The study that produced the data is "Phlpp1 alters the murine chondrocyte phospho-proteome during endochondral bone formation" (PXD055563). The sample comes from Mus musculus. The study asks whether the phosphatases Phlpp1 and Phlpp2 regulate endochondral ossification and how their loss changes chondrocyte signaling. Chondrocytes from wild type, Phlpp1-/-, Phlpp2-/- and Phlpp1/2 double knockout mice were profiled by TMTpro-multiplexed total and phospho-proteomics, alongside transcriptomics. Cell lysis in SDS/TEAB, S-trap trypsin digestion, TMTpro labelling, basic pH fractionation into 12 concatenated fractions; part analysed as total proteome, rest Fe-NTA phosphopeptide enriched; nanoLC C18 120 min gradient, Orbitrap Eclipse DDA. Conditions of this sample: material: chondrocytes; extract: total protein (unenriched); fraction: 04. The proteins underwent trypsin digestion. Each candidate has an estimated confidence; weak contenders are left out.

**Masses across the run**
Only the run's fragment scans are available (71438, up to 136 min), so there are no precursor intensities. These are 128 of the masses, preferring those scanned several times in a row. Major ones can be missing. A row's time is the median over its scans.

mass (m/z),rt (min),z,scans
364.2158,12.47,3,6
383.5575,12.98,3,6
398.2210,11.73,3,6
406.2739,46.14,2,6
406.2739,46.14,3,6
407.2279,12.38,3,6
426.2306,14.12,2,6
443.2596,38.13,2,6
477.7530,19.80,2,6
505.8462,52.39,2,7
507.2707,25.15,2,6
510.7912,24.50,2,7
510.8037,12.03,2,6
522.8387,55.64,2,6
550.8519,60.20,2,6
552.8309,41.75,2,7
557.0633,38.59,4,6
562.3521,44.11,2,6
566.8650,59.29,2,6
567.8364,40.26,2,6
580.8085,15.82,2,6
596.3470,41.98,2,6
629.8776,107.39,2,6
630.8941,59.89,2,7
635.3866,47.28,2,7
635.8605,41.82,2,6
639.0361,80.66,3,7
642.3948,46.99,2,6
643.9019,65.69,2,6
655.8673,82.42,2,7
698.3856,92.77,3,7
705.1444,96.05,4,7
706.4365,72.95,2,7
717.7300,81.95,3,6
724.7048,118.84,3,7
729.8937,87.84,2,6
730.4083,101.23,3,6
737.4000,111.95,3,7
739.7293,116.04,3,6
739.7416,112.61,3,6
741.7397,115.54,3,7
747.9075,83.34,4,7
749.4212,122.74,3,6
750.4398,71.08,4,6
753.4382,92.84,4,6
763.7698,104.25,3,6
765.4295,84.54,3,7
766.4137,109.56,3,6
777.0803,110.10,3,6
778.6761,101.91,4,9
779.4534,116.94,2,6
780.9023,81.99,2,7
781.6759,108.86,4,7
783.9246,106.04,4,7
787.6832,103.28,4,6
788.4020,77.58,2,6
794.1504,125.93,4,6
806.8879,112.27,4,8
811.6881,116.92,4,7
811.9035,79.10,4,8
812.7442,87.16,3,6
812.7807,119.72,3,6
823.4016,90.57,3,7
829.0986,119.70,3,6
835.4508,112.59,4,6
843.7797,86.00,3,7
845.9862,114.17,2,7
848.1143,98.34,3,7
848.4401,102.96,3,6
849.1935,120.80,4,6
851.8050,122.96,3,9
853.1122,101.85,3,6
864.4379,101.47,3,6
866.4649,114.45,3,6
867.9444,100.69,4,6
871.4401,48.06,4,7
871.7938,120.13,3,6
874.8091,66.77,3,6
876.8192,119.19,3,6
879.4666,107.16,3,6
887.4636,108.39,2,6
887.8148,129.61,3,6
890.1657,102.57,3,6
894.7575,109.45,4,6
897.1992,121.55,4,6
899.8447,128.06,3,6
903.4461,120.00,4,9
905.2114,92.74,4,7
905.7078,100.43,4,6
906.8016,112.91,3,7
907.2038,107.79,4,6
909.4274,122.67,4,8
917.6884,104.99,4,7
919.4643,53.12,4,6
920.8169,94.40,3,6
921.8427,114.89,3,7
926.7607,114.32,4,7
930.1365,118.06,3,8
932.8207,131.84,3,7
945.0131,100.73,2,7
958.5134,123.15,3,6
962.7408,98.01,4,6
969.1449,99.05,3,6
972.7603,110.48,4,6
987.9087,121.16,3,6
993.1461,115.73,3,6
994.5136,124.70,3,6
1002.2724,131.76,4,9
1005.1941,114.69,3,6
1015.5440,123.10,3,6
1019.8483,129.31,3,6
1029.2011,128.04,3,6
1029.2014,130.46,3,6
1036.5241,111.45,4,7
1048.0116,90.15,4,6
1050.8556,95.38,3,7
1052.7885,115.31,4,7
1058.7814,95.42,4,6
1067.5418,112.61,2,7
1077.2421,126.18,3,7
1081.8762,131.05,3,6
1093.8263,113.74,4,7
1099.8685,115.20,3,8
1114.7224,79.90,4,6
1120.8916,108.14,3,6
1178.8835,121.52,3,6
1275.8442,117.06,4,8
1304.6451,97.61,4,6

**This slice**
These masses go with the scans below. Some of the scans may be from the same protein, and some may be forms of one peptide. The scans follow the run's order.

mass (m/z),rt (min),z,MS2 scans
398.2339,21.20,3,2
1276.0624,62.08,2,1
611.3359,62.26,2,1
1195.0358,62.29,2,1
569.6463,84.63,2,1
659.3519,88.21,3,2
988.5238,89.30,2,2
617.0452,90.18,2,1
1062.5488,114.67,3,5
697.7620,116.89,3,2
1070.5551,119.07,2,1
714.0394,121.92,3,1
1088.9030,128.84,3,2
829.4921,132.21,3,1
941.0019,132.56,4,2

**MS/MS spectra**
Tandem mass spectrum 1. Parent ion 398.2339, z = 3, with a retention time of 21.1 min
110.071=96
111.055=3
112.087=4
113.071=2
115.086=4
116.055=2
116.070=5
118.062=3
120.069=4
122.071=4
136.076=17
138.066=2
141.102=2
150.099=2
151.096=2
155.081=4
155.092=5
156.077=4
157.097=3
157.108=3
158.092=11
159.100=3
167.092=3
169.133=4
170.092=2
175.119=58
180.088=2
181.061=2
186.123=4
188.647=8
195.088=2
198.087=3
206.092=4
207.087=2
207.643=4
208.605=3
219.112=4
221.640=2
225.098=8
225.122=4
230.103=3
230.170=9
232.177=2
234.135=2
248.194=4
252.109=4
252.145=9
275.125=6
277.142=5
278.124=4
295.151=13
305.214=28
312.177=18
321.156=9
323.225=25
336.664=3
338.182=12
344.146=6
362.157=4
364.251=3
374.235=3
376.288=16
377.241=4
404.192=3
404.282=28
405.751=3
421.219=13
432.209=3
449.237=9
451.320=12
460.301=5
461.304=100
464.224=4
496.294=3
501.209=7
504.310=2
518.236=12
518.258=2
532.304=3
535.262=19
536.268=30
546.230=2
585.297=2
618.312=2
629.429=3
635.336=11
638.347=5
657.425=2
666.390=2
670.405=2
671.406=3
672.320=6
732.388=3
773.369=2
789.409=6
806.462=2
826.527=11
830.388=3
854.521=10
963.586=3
Potential peptides:
1. [+304.2071]-VGPVSHHR, 99%
Peak annotations:
461.304 → b2
110.071 → immonium H
175.119 → y1
536.268 → y4
305.214 → whole tag
404.282 → b1
312.177 → y2
376.288 → a1
295.151 → y2-17
421.219 → int(PVSH)
635.336 → y5
158.092 → y1-17
449.237 → y3
225.098 → int(SH)
789.409 → y7
344.146 → int(SHH-18)
275.125 → int(HH)
225.122 → y3^2
112.087 → immonium R-17
155.081 → int(GP)
362.157 → int(SHH)
432.209 → y3-17
157.108 → y1-18
732.388 → y6
629.429 → a4
207.087 → int(SH-18)
657.425 → b4
518.258 → y4-18
618.312 → y5-17

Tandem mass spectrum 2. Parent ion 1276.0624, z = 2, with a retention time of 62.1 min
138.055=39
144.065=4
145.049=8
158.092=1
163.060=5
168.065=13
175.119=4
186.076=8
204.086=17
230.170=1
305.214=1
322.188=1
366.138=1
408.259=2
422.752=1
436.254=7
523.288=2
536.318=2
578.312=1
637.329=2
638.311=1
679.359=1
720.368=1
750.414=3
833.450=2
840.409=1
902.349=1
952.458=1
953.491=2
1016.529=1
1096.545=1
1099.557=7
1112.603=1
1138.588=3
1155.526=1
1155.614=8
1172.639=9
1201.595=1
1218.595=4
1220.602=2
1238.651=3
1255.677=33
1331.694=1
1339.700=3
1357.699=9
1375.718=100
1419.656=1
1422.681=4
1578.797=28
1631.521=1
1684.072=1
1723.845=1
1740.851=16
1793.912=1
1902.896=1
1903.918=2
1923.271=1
Potential peptides:
1. [+304.2071]-MSN[+1378.4757]ITFR, 90%
Peak annotations:
1375.718 → Y1
138.055 → ox HexNAc fragment
1578.797 → Y2
204.086 → ox HexNAc
1740.851 → Y3
168.065 → ox HexNAc-2H2O
1172.639 → Y0
186.076 → ox HexNAc-H2O
436.254 → b1
175.119 → y1
144.065 → ox HexNAc fragment
750.414 → b4
833.450 → b5-18
408.259 → a1
637.329 → b3
536.318 → y4
523.288 → b2
305.214 → whole tag
1902.896 → Y4
366.138 → ox HexHexNAc
322.188 → y2
720.368 → y6-17
158.092 → y1-17

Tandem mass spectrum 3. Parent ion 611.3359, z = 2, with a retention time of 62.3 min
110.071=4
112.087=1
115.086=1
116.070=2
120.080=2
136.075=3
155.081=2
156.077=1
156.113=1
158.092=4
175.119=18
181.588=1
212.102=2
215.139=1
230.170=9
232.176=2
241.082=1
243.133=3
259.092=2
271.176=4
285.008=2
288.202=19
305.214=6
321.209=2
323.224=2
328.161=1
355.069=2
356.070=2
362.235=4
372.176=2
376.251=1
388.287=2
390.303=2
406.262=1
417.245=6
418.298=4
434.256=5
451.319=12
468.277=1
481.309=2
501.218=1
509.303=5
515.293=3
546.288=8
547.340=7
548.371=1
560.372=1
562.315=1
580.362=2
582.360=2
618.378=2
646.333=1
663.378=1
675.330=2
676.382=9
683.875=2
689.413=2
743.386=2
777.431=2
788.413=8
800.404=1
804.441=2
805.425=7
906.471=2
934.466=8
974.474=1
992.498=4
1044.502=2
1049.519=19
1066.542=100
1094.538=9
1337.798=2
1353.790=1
Potential peptides:
1. [+304.2071]-ELEEELR, 99%
Peak annotations:
288.202 → y2
175.119 → y1
676.382 → b3
788.413 → y6
546.288 → y4
934.466 → b5
805.425 → b4
547.340 → b2
305.214 → whole tag
417.245 → y3
434.256 → b1
158.092 → y1-17
271.176 → y2-17
777.431 → a4
372.176 → int(LEE)
906.471 → a5
675.330 → y5
406.262 → a1
501.218 → int(LEEE)
112.087 → immonium R-17

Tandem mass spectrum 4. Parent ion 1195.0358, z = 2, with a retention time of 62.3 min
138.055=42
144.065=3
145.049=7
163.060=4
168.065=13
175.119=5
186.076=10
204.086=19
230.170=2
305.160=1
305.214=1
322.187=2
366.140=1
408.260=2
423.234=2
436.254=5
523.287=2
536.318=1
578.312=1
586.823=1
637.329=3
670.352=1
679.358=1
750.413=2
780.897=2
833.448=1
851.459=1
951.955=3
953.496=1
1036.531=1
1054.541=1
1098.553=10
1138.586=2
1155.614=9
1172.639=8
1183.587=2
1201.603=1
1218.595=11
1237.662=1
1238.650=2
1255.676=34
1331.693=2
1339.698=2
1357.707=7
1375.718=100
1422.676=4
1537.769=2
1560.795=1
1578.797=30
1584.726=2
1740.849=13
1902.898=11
Potential peptides:
1. [+304.2071]-MSN[+1216.4229]ITFR, 90%
Peak annotations:
1375.718 → Y1
138.055 → ox HexNAc fragment
1578.797 → Y2
204.086 → ox HexNAc
168.065 → ox HexNAc-2H2O
1740.849 → Y3
1902.898 → Y4
186.076 → ox HexNAc-H2O
1172.639 → Y0
175.119 → y1
436.254 → b1
637.329 → b3
144.065 → ox HexNAc fragment
951.955 → Y4^2
408.260 → a1
750.413 → b4
523.287 → b2
423.234 → y3
322.187 → y2
305.214 → whole tag
536.318 → y4
305.160 → y2-17
366.140 → ox HexHexNAc
586.823 → Y0^2
833.448 → b5-18
851.459 → b5

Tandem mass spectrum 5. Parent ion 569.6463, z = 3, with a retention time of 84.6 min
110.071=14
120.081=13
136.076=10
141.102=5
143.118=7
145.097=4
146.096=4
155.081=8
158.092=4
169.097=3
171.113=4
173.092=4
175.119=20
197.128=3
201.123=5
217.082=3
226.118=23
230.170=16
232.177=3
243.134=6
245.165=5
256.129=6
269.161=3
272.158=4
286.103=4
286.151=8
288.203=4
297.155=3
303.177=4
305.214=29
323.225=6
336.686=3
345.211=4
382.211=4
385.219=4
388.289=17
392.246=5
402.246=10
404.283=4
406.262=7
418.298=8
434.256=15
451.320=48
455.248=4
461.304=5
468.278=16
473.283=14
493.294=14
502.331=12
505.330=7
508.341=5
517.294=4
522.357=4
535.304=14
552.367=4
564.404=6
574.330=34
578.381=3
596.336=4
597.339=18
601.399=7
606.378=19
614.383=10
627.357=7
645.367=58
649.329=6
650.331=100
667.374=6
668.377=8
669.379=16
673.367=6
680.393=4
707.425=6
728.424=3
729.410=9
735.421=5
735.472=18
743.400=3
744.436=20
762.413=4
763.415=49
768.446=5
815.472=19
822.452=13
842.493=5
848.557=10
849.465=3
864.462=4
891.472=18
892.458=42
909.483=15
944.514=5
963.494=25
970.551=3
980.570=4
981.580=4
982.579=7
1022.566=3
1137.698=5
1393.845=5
Potential peptides:
1. [+304.2071]-ETDLEAVATAVQR, 99%
Peak annotations:
650.331 → b3
645.367 → y6
763.415 → b4
892.458 → b5
574.330 → y5
305.214 → whole tag
963.494 → b6
175.119 → y1
744.436 → y7
815.472 → y8
434.256 → b1
473.283 → y4
535.304 → b2
402.246 → y3
286.151 → y2-17
155.081 → int(AT-18)
406.262 → a1
627.357 → y6-18
143.118 → int(AV-28)
243.134 → int(LE)
944.514 → y9
735.421 → a4
173.092 → int(AT)
303.177 → y2
385.219 → y3-17
171.113 → int(AV)
158.092 → y1-17
517.294 → b2-18
145.097 → int(AT-28)
272.158 → int(VAT)
864.462 → a5
217.082 → int(TD)

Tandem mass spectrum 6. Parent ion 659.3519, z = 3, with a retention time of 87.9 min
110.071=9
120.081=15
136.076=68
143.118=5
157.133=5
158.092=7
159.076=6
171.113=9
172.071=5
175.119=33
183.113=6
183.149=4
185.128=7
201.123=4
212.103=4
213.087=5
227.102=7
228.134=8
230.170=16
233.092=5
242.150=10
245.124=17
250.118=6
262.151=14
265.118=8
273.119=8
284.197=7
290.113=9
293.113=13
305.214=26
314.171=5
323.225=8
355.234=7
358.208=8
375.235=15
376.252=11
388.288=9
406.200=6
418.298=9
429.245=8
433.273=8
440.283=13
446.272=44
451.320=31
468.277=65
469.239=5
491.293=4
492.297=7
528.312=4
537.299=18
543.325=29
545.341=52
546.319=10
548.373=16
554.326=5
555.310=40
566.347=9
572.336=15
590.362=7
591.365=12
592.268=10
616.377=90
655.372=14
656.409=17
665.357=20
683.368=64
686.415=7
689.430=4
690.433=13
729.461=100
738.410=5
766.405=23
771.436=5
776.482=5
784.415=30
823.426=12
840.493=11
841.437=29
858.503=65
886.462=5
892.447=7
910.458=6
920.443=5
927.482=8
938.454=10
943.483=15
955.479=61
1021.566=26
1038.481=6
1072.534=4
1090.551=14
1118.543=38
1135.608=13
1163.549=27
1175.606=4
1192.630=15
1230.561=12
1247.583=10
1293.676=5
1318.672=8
Potential peptides:
1. [+304.2071]-YSQTGNYELAVALSR, 99%
Peak annotations:
729.461 → y7
616.377 → y6
136.076 → immonium Y
468.277 → b1
858.503 → y8
683.368 → b3
955.479 → b6
545.341 → y5
446.272 → y4
555.310 → b2
1118.543 → b7
175.119 → y1
784.415 → b4
841.437 → b5
305.214 → whole tag
1021.566 → y9
766.405 → b4-18
665.357 → b3-18
537.299 → b2-18
245.124 → y2-17
375.235 → y3
1192.630 → y11
655.372 → a3
1090.551 → a7
262.151 → y2
293.113 → int(YE)
440.283 → a1
1135.608 → y10
1230.561 → b8-17
823.426 → b5-18
840.493 → y8-18
242.150 → int(AVA)
938.454 → b6-17
1247.583 → b8
171.113 → int(AV)
429.245 → y4-17
265.118 → int(YE-28)
927.482 → a6
358.208 → y3-17
273.119 → int(TGN)
158.092 → y1-17
185.128 → int(LA)
284.197 → int(LAV)
355.234 → int(LAVA)
183.113 → int(LS-18)
159.076 → int(TG)
157.133 → int(LA-28)
314.171 → int(ELA)
172.071 → int(GN)
1293.676 → y12
143.118 → int(AV-28)
1175.606 → y11-17
201.123 → int(LS)
528.312 → y5-17

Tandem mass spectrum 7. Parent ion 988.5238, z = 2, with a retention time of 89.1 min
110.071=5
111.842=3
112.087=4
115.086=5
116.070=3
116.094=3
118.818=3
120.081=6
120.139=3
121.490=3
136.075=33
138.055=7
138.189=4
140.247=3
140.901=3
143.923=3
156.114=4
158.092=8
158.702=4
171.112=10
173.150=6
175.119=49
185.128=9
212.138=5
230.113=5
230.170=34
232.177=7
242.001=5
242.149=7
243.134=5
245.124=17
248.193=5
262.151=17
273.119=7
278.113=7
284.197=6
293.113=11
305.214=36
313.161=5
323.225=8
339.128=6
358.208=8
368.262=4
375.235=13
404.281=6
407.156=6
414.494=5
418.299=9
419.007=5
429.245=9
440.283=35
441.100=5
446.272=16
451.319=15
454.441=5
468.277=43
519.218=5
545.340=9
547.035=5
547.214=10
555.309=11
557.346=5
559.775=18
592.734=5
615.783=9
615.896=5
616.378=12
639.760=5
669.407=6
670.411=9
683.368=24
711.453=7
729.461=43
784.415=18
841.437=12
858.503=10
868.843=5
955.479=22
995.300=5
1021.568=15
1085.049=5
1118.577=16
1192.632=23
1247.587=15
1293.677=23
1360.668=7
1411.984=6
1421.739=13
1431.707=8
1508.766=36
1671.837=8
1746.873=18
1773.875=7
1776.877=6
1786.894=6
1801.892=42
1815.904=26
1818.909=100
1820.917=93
The same neutral mass as scan 6, in a different charge state. Shared peaks include scan 6's y4, y5, y6, y7, y8, y9, y11 and y12.
Potential peptides:
1. [+304.2071]-YSQTGNYELAVALSR, 99%
Peak annotations:
175.119 → y1
468.277 → b1
729.461 → y7
1508.766 → y14
305.214 → whole tag
440.283 → a1
136.075 → immonium Y
683.368 → b3
1293.677 → y12
1192.632 → y11
955.479 → b6
784.415 → b4
245.124 → y2-17
262.151 → y2
446.272 → y4
1118.577 → y10-17
1247.587 → b8
1021.568 → y9
1421.739 → y13
375.235 → y3
616.378 → y6
841.437 → b5
293.113 → int(YE)
555.309 → b2
171.112 → int(AV)
858.503 → y8
545.340 → y5
429.245 → y4-17
185.128 → int(LA)
158.092 → y1-17
358.208 → y3-17
1431.707 → b10
711.453 → y7-18
278.113 → int(NY)
273.119 → int(TGN)
242.149 → int(AVA)
1360.668 → b9
284.197 → int(LAV)
407.156 → int(NYE)
243.134 → int(EL)
230.113 → int(QT)
112.087 → immonium R-17

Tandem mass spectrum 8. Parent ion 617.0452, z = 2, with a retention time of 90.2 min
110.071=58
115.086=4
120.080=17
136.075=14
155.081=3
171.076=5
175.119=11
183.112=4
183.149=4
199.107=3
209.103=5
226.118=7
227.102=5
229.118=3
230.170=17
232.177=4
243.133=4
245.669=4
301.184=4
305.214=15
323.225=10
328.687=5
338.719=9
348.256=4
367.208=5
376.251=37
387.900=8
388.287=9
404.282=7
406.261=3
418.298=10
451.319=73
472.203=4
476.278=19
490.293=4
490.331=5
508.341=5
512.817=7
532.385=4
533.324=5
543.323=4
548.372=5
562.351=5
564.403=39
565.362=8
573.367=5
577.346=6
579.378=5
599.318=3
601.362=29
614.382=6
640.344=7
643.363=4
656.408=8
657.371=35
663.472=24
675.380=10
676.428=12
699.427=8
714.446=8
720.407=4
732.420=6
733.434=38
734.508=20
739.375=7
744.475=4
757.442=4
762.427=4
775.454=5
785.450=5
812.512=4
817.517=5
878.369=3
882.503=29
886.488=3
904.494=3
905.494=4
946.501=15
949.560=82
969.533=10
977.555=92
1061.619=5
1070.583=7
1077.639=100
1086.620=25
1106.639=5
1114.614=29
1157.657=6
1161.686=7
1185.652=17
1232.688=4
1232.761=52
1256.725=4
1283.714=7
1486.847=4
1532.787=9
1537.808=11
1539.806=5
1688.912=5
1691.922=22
Potential peptides: no reliable match

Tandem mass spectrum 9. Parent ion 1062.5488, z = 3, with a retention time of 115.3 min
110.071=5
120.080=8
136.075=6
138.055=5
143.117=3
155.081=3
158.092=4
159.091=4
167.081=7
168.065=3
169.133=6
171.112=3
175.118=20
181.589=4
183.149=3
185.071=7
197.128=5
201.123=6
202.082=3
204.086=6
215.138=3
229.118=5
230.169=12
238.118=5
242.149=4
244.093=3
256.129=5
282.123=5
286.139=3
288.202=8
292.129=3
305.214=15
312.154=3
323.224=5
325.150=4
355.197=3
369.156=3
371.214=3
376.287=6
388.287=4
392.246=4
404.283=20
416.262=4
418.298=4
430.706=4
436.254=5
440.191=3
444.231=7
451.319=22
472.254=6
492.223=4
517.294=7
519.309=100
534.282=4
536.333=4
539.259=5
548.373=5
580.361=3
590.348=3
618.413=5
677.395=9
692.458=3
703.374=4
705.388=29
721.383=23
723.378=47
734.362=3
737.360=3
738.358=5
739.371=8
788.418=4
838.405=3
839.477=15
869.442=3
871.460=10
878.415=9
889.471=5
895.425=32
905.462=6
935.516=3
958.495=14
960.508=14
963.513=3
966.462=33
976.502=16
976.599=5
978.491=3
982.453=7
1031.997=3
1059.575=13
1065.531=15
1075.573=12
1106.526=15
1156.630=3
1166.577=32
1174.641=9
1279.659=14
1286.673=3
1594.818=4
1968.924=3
Potential peptides: unknown

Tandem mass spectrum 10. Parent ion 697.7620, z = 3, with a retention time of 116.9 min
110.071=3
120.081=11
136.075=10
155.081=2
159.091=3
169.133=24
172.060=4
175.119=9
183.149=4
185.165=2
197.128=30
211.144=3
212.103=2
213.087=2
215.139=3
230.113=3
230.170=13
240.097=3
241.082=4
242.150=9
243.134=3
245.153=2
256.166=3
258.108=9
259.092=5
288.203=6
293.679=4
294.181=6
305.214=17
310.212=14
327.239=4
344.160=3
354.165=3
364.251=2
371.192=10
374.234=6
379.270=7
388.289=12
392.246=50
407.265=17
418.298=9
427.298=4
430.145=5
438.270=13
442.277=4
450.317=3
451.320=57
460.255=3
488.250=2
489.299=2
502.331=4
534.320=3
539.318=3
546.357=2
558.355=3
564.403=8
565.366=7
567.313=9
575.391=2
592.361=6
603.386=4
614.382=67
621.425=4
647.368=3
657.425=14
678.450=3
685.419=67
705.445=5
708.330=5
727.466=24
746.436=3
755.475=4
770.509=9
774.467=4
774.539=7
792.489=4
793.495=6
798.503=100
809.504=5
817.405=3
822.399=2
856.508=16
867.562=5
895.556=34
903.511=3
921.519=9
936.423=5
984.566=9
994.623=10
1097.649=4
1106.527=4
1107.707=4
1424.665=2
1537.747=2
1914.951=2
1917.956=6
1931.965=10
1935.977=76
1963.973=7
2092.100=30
Potential peptides:
1. [+304.2071]-SPPVIPVLQEIYK[+304.2071], 99%
Peak annotations:
798.503 → b5
614.382 → y2
685.419 → b4
451.320 → y1
392.246 → b1
895.556 → b6
197.128 → int(PV)
169.133 → int(PV-28)
727.466 → y3
407.265 → int(PPVI)
305.214 → whole tag
856.508 → y4
310.212 → int(PVI)
657.425 → a4
438.270 → int(PVLQ)
136.075 → immonium Y
994.623 → b7
371.192 → int(LQE)
258.108 → int(QE)
242.150 → int(LQ)
984.566 → y5
770.509 → a5
567.313 → int(PVLQE)
294.181 → int(PPV)
867.562 → a6
1107.707 → b8
603.386 → int(PPVIPV)
183.149 → int(IP-28)
1097.649 → y6
240.097 → int(QE-18)
211.144 → int(IP)
215.139 → int(EI-28)
230.113 → int(QE-28)
558.355 → a3
243.134 → int(EI)
364.251 → a1
489.299 → b2

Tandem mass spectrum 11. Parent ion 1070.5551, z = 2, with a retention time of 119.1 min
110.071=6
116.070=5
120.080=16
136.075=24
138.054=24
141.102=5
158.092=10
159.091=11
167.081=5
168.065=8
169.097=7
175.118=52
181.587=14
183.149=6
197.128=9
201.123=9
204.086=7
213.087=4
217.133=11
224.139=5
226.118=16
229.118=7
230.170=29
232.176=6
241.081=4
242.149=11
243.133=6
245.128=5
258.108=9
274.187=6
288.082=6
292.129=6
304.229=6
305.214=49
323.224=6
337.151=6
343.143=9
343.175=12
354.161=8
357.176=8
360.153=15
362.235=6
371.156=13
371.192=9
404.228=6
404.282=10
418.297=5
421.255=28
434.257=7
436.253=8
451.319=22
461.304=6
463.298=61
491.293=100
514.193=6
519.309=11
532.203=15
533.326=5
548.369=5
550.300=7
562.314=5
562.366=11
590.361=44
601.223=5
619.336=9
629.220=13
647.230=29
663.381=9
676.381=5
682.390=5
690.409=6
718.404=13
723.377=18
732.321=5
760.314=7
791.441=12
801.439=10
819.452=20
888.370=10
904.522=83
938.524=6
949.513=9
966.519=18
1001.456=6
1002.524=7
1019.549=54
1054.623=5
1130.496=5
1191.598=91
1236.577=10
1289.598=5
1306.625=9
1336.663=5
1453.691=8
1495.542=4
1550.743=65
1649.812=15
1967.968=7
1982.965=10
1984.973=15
Potential peptides:
1. [+304.2071]-WVPFDGDDIQLEFVR, 99%
Peak annotations:
491.293 → b1
1191.598 → y10
904.522 → y7
1550.743 → y13
463.298 → a1
1019.549 → y8
175.118 → y1
305.214 → whole tag
590.361 → b2
647.230 → int(PFDGDD)
421.255 → y3
120.080 → immonium F
532.203 → int(PFDGD)
360.153 → int(PFD)
1649.812 → y14
791.441 → y6
217.133 → int(PF-28)
562.366 → a2
159.091 → immonium W
242.149 → int(IQ)
158.092 → y1-17
1236.577 → b8
197.128 → int(VP)
1306.625 → y11
371.192 → int(QLE)
663.381 → y5
201.123 → int(DI-28)
949.513 → b5
1453.691 → y12
357.176 → int(DIQ)
550.300 → y4
1002.524 → y8-17
229.118 → int(DI)
243.133 → int(LE)
274.187 → y2
404.228 → y3-17
288.082 → int(DGD)
1289.598 → y11-17
245.128 → int(PF)

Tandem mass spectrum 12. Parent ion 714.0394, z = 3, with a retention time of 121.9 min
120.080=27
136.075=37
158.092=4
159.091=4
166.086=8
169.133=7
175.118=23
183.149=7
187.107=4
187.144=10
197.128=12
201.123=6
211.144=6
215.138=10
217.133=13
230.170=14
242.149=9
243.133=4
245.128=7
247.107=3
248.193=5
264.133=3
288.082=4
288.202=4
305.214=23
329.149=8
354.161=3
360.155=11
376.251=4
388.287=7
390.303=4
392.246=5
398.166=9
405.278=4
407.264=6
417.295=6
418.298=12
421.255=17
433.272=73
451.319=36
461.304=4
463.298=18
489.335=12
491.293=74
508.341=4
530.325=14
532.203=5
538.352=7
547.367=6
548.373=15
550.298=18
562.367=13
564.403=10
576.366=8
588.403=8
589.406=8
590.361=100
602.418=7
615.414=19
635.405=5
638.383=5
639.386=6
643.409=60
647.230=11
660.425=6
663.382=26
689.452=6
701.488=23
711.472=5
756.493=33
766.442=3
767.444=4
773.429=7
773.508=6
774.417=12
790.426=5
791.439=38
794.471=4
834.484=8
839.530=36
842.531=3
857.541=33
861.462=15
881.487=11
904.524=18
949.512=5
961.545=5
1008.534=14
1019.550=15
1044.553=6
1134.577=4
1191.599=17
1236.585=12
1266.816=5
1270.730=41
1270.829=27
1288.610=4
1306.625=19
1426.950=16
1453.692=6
The same neutral mass as scan 11, at another charge, but 3 min later. Recurring here: that scan's y4, y5, y6, y7, y8, y10, y11 and y12.
Potential peptides:
1. [+304.2071]-WVPFDGDDIQLEFVR, 99%
Peak annotations:
590.361 → b2
491.293 → b1
791.439 → y6
120.080 → immonium F
663.382 → y5
305.214 → whole tag
175.118 → y1
1306.625 → y11
904.524 → y7
550.298 → y4
463.298 → a1
1191.599 → y10
421.255 → y3
1019.550 → y8
562.367 → a2
1236.585 → b8
774.417 → y6-17
360.155 → int(PFD)
647.230 → int(PFDGDD)
834.484 → b4
773.429 → y6-18
1453.692 → y12
532.203 → int(PFDGD)
949.512 → b5
1134.577 → y9
288.082 → int(DGD)
159.091 → immonium W
1288.610 → y11-18
158.092 → y1-17

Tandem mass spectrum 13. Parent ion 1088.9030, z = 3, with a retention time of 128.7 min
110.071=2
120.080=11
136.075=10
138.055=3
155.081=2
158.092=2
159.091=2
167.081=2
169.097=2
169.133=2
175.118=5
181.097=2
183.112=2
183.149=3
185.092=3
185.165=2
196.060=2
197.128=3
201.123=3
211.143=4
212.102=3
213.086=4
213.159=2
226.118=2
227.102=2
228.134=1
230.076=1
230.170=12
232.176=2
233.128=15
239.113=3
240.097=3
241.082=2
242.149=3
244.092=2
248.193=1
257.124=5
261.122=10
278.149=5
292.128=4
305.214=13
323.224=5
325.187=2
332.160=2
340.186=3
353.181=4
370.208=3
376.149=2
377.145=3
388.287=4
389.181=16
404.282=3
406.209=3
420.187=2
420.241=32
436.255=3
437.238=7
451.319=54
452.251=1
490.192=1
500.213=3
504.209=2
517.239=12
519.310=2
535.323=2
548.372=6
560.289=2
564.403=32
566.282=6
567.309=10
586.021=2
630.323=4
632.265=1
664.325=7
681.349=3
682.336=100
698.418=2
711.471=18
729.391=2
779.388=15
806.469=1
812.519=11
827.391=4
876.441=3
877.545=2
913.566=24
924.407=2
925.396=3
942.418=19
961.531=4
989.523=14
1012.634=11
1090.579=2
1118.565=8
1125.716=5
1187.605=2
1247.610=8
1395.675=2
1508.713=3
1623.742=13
Potential peptides:
1. [+304.2071]-N[+0.9840]FDPPIEEFNDPYQQLVTTFIK[+304.2071], 99%
Peak annotations:
682.336 → b3
451.319 → y1
564.403 → y2
420.241 → b1
913.566 → y5
711.471 → y3
389.181 → int(PYQ)
233.128 → int(PY-28)
779.388 → b4
989.523 → b6
1623.742 → b11
305.214 → whole tag
517.239 → int(PYQQ)
812.519 → y4
120.080 → immonium F
1012.634 → y6
261.122 → int(PY)
136.075 → immonium Y
567.309 → b2
1247.610 → b8
1118.565 → b7
437.238 → int(PPIE)
664.325 → b3-18
566.282 → int(PPIEE)
1125.716 → y7
257.124 → int(QQ)
630.323 → int(PYQQL)
213.086 → int(DP)
211.143 → int(PI)
292.128 → int(YQ)
961.531 → a6
185.092 → int(DP-28)
1508.713 → b10
242.149 → int(QL)
183.149 → int(PI-28)
340.186 → int(PIE)
201.123 → int(VT)
377.145 → int(FND)
876.441 → b5
370.208 → int(QQL)
420.187 → int(YQQ)
376.149 → int(DPY)
213.159 → int(LV)
1090.579 → a7
729.391 → int(PYQQLV)
183.112 → int(VT-18)
504.209 → int(DPYQ)
185.165 → int(LV-28)
490.192 → int(NDPY)
230.076 → int(ND)

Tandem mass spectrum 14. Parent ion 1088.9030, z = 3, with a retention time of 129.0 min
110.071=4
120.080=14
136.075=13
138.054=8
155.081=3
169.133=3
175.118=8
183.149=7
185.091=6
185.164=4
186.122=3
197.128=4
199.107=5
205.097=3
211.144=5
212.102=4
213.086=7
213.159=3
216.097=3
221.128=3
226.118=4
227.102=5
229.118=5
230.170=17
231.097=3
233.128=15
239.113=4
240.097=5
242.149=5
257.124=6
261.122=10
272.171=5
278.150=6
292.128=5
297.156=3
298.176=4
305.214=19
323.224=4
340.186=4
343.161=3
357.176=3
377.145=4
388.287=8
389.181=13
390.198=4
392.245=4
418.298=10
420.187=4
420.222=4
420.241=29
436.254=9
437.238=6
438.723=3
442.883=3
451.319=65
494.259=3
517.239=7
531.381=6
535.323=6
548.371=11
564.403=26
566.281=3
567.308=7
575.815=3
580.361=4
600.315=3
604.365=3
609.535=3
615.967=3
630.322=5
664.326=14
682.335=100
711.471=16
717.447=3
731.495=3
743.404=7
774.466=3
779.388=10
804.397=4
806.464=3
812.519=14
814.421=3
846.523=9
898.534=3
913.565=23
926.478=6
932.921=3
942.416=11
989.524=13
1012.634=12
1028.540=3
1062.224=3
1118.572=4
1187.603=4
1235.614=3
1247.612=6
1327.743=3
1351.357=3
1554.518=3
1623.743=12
Same precursor as scan 13 and at about the same time. Shared peaks include that scan's b8, b11, y1, y2, y3, y4, y5 and y6.
Potential peptides:
1. [+304.2071]-N[+0.9840]FDPPIEEFNDPYQQLVTTFIK[+304.2071], 99%
Peak annotations:
682.335 → b3
451.319 → y1
420.241 → b1
564.403 → y2
913.565 → y5
305.214 → whole tag
711.471 → y3
233.128 → int(PY-28)
120.080 → immonium F
812.519 → y4
664.326 → b3-18
389.181 → int(PYQ)
989.524 → b6
136.075 → immonium Y
1012.634 → y6
1623.743 → b11
261.122 → int(PY)
779.388 → b4
517.239 → int(PYQQ)
567.308 → b2
183.149 → int(PI-28)
213.086 → int(DP)
257.124 → int(QQ)
437.238 → int(PPIE)
1247.612 → b8
185.091 → int(DP-28)
292.128 → int(YQ)
630.322 → int(PYQQL)
242.149 → int(QL)
211.144 → int(PI)
1118.572 → b7
377.145 → int(FND)
340.186 → int(PIE)
185.164 → int(LV-28)
392.245 → a1
420.187 → int(YQQ)
213.159 → int(LV)
566.281 → int(PPIEE)

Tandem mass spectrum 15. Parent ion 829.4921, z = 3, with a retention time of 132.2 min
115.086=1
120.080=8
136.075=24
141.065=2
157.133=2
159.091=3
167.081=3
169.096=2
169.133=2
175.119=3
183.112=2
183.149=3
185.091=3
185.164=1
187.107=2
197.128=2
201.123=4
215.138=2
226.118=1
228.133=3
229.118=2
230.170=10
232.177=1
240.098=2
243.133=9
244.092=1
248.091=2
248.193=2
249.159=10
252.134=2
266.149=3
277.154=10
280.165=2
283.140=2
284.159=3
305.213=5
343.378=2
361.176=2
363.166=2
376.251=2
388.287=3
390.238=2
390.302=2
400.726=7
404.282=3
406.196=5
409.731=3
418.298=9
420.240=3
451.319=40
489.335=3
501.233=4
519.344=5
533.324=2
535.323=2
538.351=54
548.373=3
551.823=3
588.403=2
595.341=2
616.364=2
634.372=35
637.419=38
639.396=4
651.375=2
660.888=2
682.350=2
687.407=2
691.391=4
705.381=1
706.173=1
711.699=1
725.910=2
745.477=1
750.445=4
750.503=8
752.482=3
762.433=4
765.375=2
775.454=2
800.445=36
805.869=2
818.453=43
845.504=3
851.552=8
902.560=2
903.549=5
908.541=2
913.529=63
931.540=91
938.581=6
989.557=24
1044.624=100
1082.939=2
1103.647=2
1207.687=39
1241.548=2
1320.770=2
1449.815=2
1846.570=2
Potential peptides:
1. [+304.2071]-LTDPSLLYLEVSTLVSK[+304.2071], 99%
Peak annotations:
1044.624 → b7
931.540 → b6
913.529 → b6-18
538.351 → y2
818.453 → b5
451.319 → y1
1207.687 → b8
637.419 → y3
800.445 → b5-18
634.372 → b3
136.075 → immonium Y
249.159 → int(LY-28)
277.154 → int(LY)
243.133 → int(LE)
418.298 → b1
851.552 → y5
750.503 → y4
938.581 → y6
903.549 → a6
519.344 → b2
305.213 → whole tag
406.196 → int(YLE)
201.123 → int(SL)
185.091 → int(PS)
167.081 → int(PS-18)
390.302 → a1
215.138 → int(TL)
183.112 → int(SL-18)
229.118 → int(EV)
687.407 → int(PSLLYL)
1320.770 → b9
390.238 → int(LLY)
187.107 → int(VS)
1449.815 → b10
616.364 → b3-18
169.096 → int(VS-18)
197.128 → int(TL-18)

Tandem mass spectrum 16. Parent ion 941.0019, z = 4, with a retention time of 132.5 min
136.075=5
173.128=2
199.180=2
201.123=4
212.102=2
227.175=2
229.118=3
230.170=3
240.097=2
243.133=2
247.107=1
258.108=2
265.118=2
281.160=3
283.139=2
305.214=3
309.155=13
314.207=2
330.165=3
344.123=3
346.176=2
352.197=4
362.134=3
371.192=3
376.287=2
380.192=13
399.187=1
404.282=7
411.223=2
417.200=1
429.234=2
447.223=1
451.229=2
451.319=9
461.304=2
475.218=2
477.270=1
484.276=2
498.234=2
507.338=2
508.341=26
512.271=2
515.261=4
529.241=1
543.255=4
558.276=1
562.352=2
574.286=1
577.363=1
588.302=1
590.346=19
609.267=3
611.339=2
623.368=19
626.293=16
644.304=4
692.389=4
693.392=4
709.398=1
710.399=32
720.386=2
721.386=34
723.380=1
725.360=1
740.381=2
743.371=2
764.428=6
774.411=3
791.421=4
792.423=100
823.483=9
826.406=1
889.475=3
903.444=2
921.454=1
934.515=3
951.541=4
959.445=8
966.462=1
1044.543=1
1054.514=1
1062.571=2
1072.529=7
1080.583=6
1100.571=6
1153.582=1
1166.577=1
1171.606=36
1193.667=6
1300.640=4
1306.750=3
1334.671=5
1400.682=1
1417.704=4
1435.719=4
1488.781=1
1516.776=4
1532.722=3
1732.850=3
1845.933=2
Potential peptides:
1. [+304.2071]-VGEMAPPNAYTVTDLVEYSIIIEQLSN[+0.9840]GK[+304.2071], 99%
Peak annotations:
792.423 → b5
1171.606 → b9
721.386 → b4
710.399 → y4
508.341 → y2
623.368 → y3
590.346 → b3
380.192 → int(APPN)
309.155 → int(PPN)
823.483 → y5
451.319 → y1
404.282 → b1
1080.583 → y7
764.428 → a5
1193.667 → y8
1100.571 → b8
136.075 → immonium Y
1334.671 → b10
693.392 → a4
1516.776 → b12-18
543.255 → int(PPNAY)
644.304 → int(PPNAYT)
201.123 → int(TV)
1435.719 → b11
951.541 → y6
1417.704 → b11-18
692.389 → y4-18
305.214 → whole tag
774.411 → b5-18
229.118 → int(DL)
330.165 → int(TDL)
934.515 → y6-17
889.475 → b6
371.192 → int(IEQ)
1306.750 → y9
1732.850 → b14-18
461.304 → b2
1062.571 → y7-18
562.352 → a3
429.234 → int(VTDL)
283.139 → int(PNA)
227.175 → int(II)
173.128 → int(TV-28)
212.102 → int(PN)
240.097 → int(EQ-18)
376.287 → a1
243.133 → int(IE)
314.207 → int(SII)
199.180 → int(II-28)
1845.933 → b15-18
258.108 → int(EQ)
484.276 → int(IIEQ)
265.118 → int(YT)
417.200 → int(TVTD)
247.107 → int(YT-18)
477.270 → int(YSII)

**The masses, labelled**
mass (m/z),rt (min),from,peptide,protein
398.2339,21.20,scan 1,[+304.2071]-VGPVSHHR,Ddost
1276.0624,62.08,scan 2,[+304.2071]-MSN[+1378.4757]ITFR,Pcyox1
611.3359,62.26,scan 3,[+304.2071]-ELEEELR,Spag9
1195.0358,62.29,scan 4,[+304.2071]-MSN[+1216.4229]ITFR,Pcyox1
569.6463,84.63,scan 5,[+304.2071]-ETDLEAVATAVQR,Exoc3
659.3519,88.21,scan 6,[+304.2071]-YSQTGNYELAVALSR,Ddost
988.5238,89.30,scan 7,[+304.2071]-YSQTGNYELAVALSR,Ddost
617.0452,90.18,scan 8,no label,-
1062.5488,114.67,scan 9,no label,-
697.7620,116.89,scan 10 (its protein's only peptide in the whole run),[+304.2071]-SPPVIPVLQEIYK[+304.2071],Tut7 (rests on one peptide)
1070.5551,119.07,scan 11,[+304.2071]-WVPFDGDDIQLEFVR,Ddost
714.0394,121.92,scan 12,[+304.2071]-WVPFDGDDIQLEFVR,Ddost
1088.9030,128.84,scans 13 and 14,[+304.2071]-N[+0.9840]FDPPIEEFNDPYQQLVTTFIK[+304.2071],Pcyox1
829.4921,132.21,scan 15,[+304.2071]-LTDPSLLYLEVSTLVSK[+304.2071],Exoc3
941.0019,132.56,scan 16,[+304.2071]-VGEMAPPNAYTVTDLVEYSIIIEQLSN[+0.9840]GK[+304.2071],Ddost

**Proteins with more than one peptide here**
- Scans 1, 6, 7, 11, 12 and 16: 4 peptides of Dolichyl-diphosphooligosaccharide--protein glycosyltransferase 48 kDa subunit (Ddost, O54734). These scans cover residues 268-282 and 293-344 of its 441 residues.
- Scans 2, 4, 13 and 14: 2 peptides of Prenylcysteine oxidase 1 (Pcyox1, Q9CQF9). These scans cover residues 321-349 of its 505 residues.
- Scans 5 and 15: 2 peptides of Exocyst complex component 3 (Exoc3, Q6KAR6). These scans cover residues 13-25 and 678-694 of its 755 residues.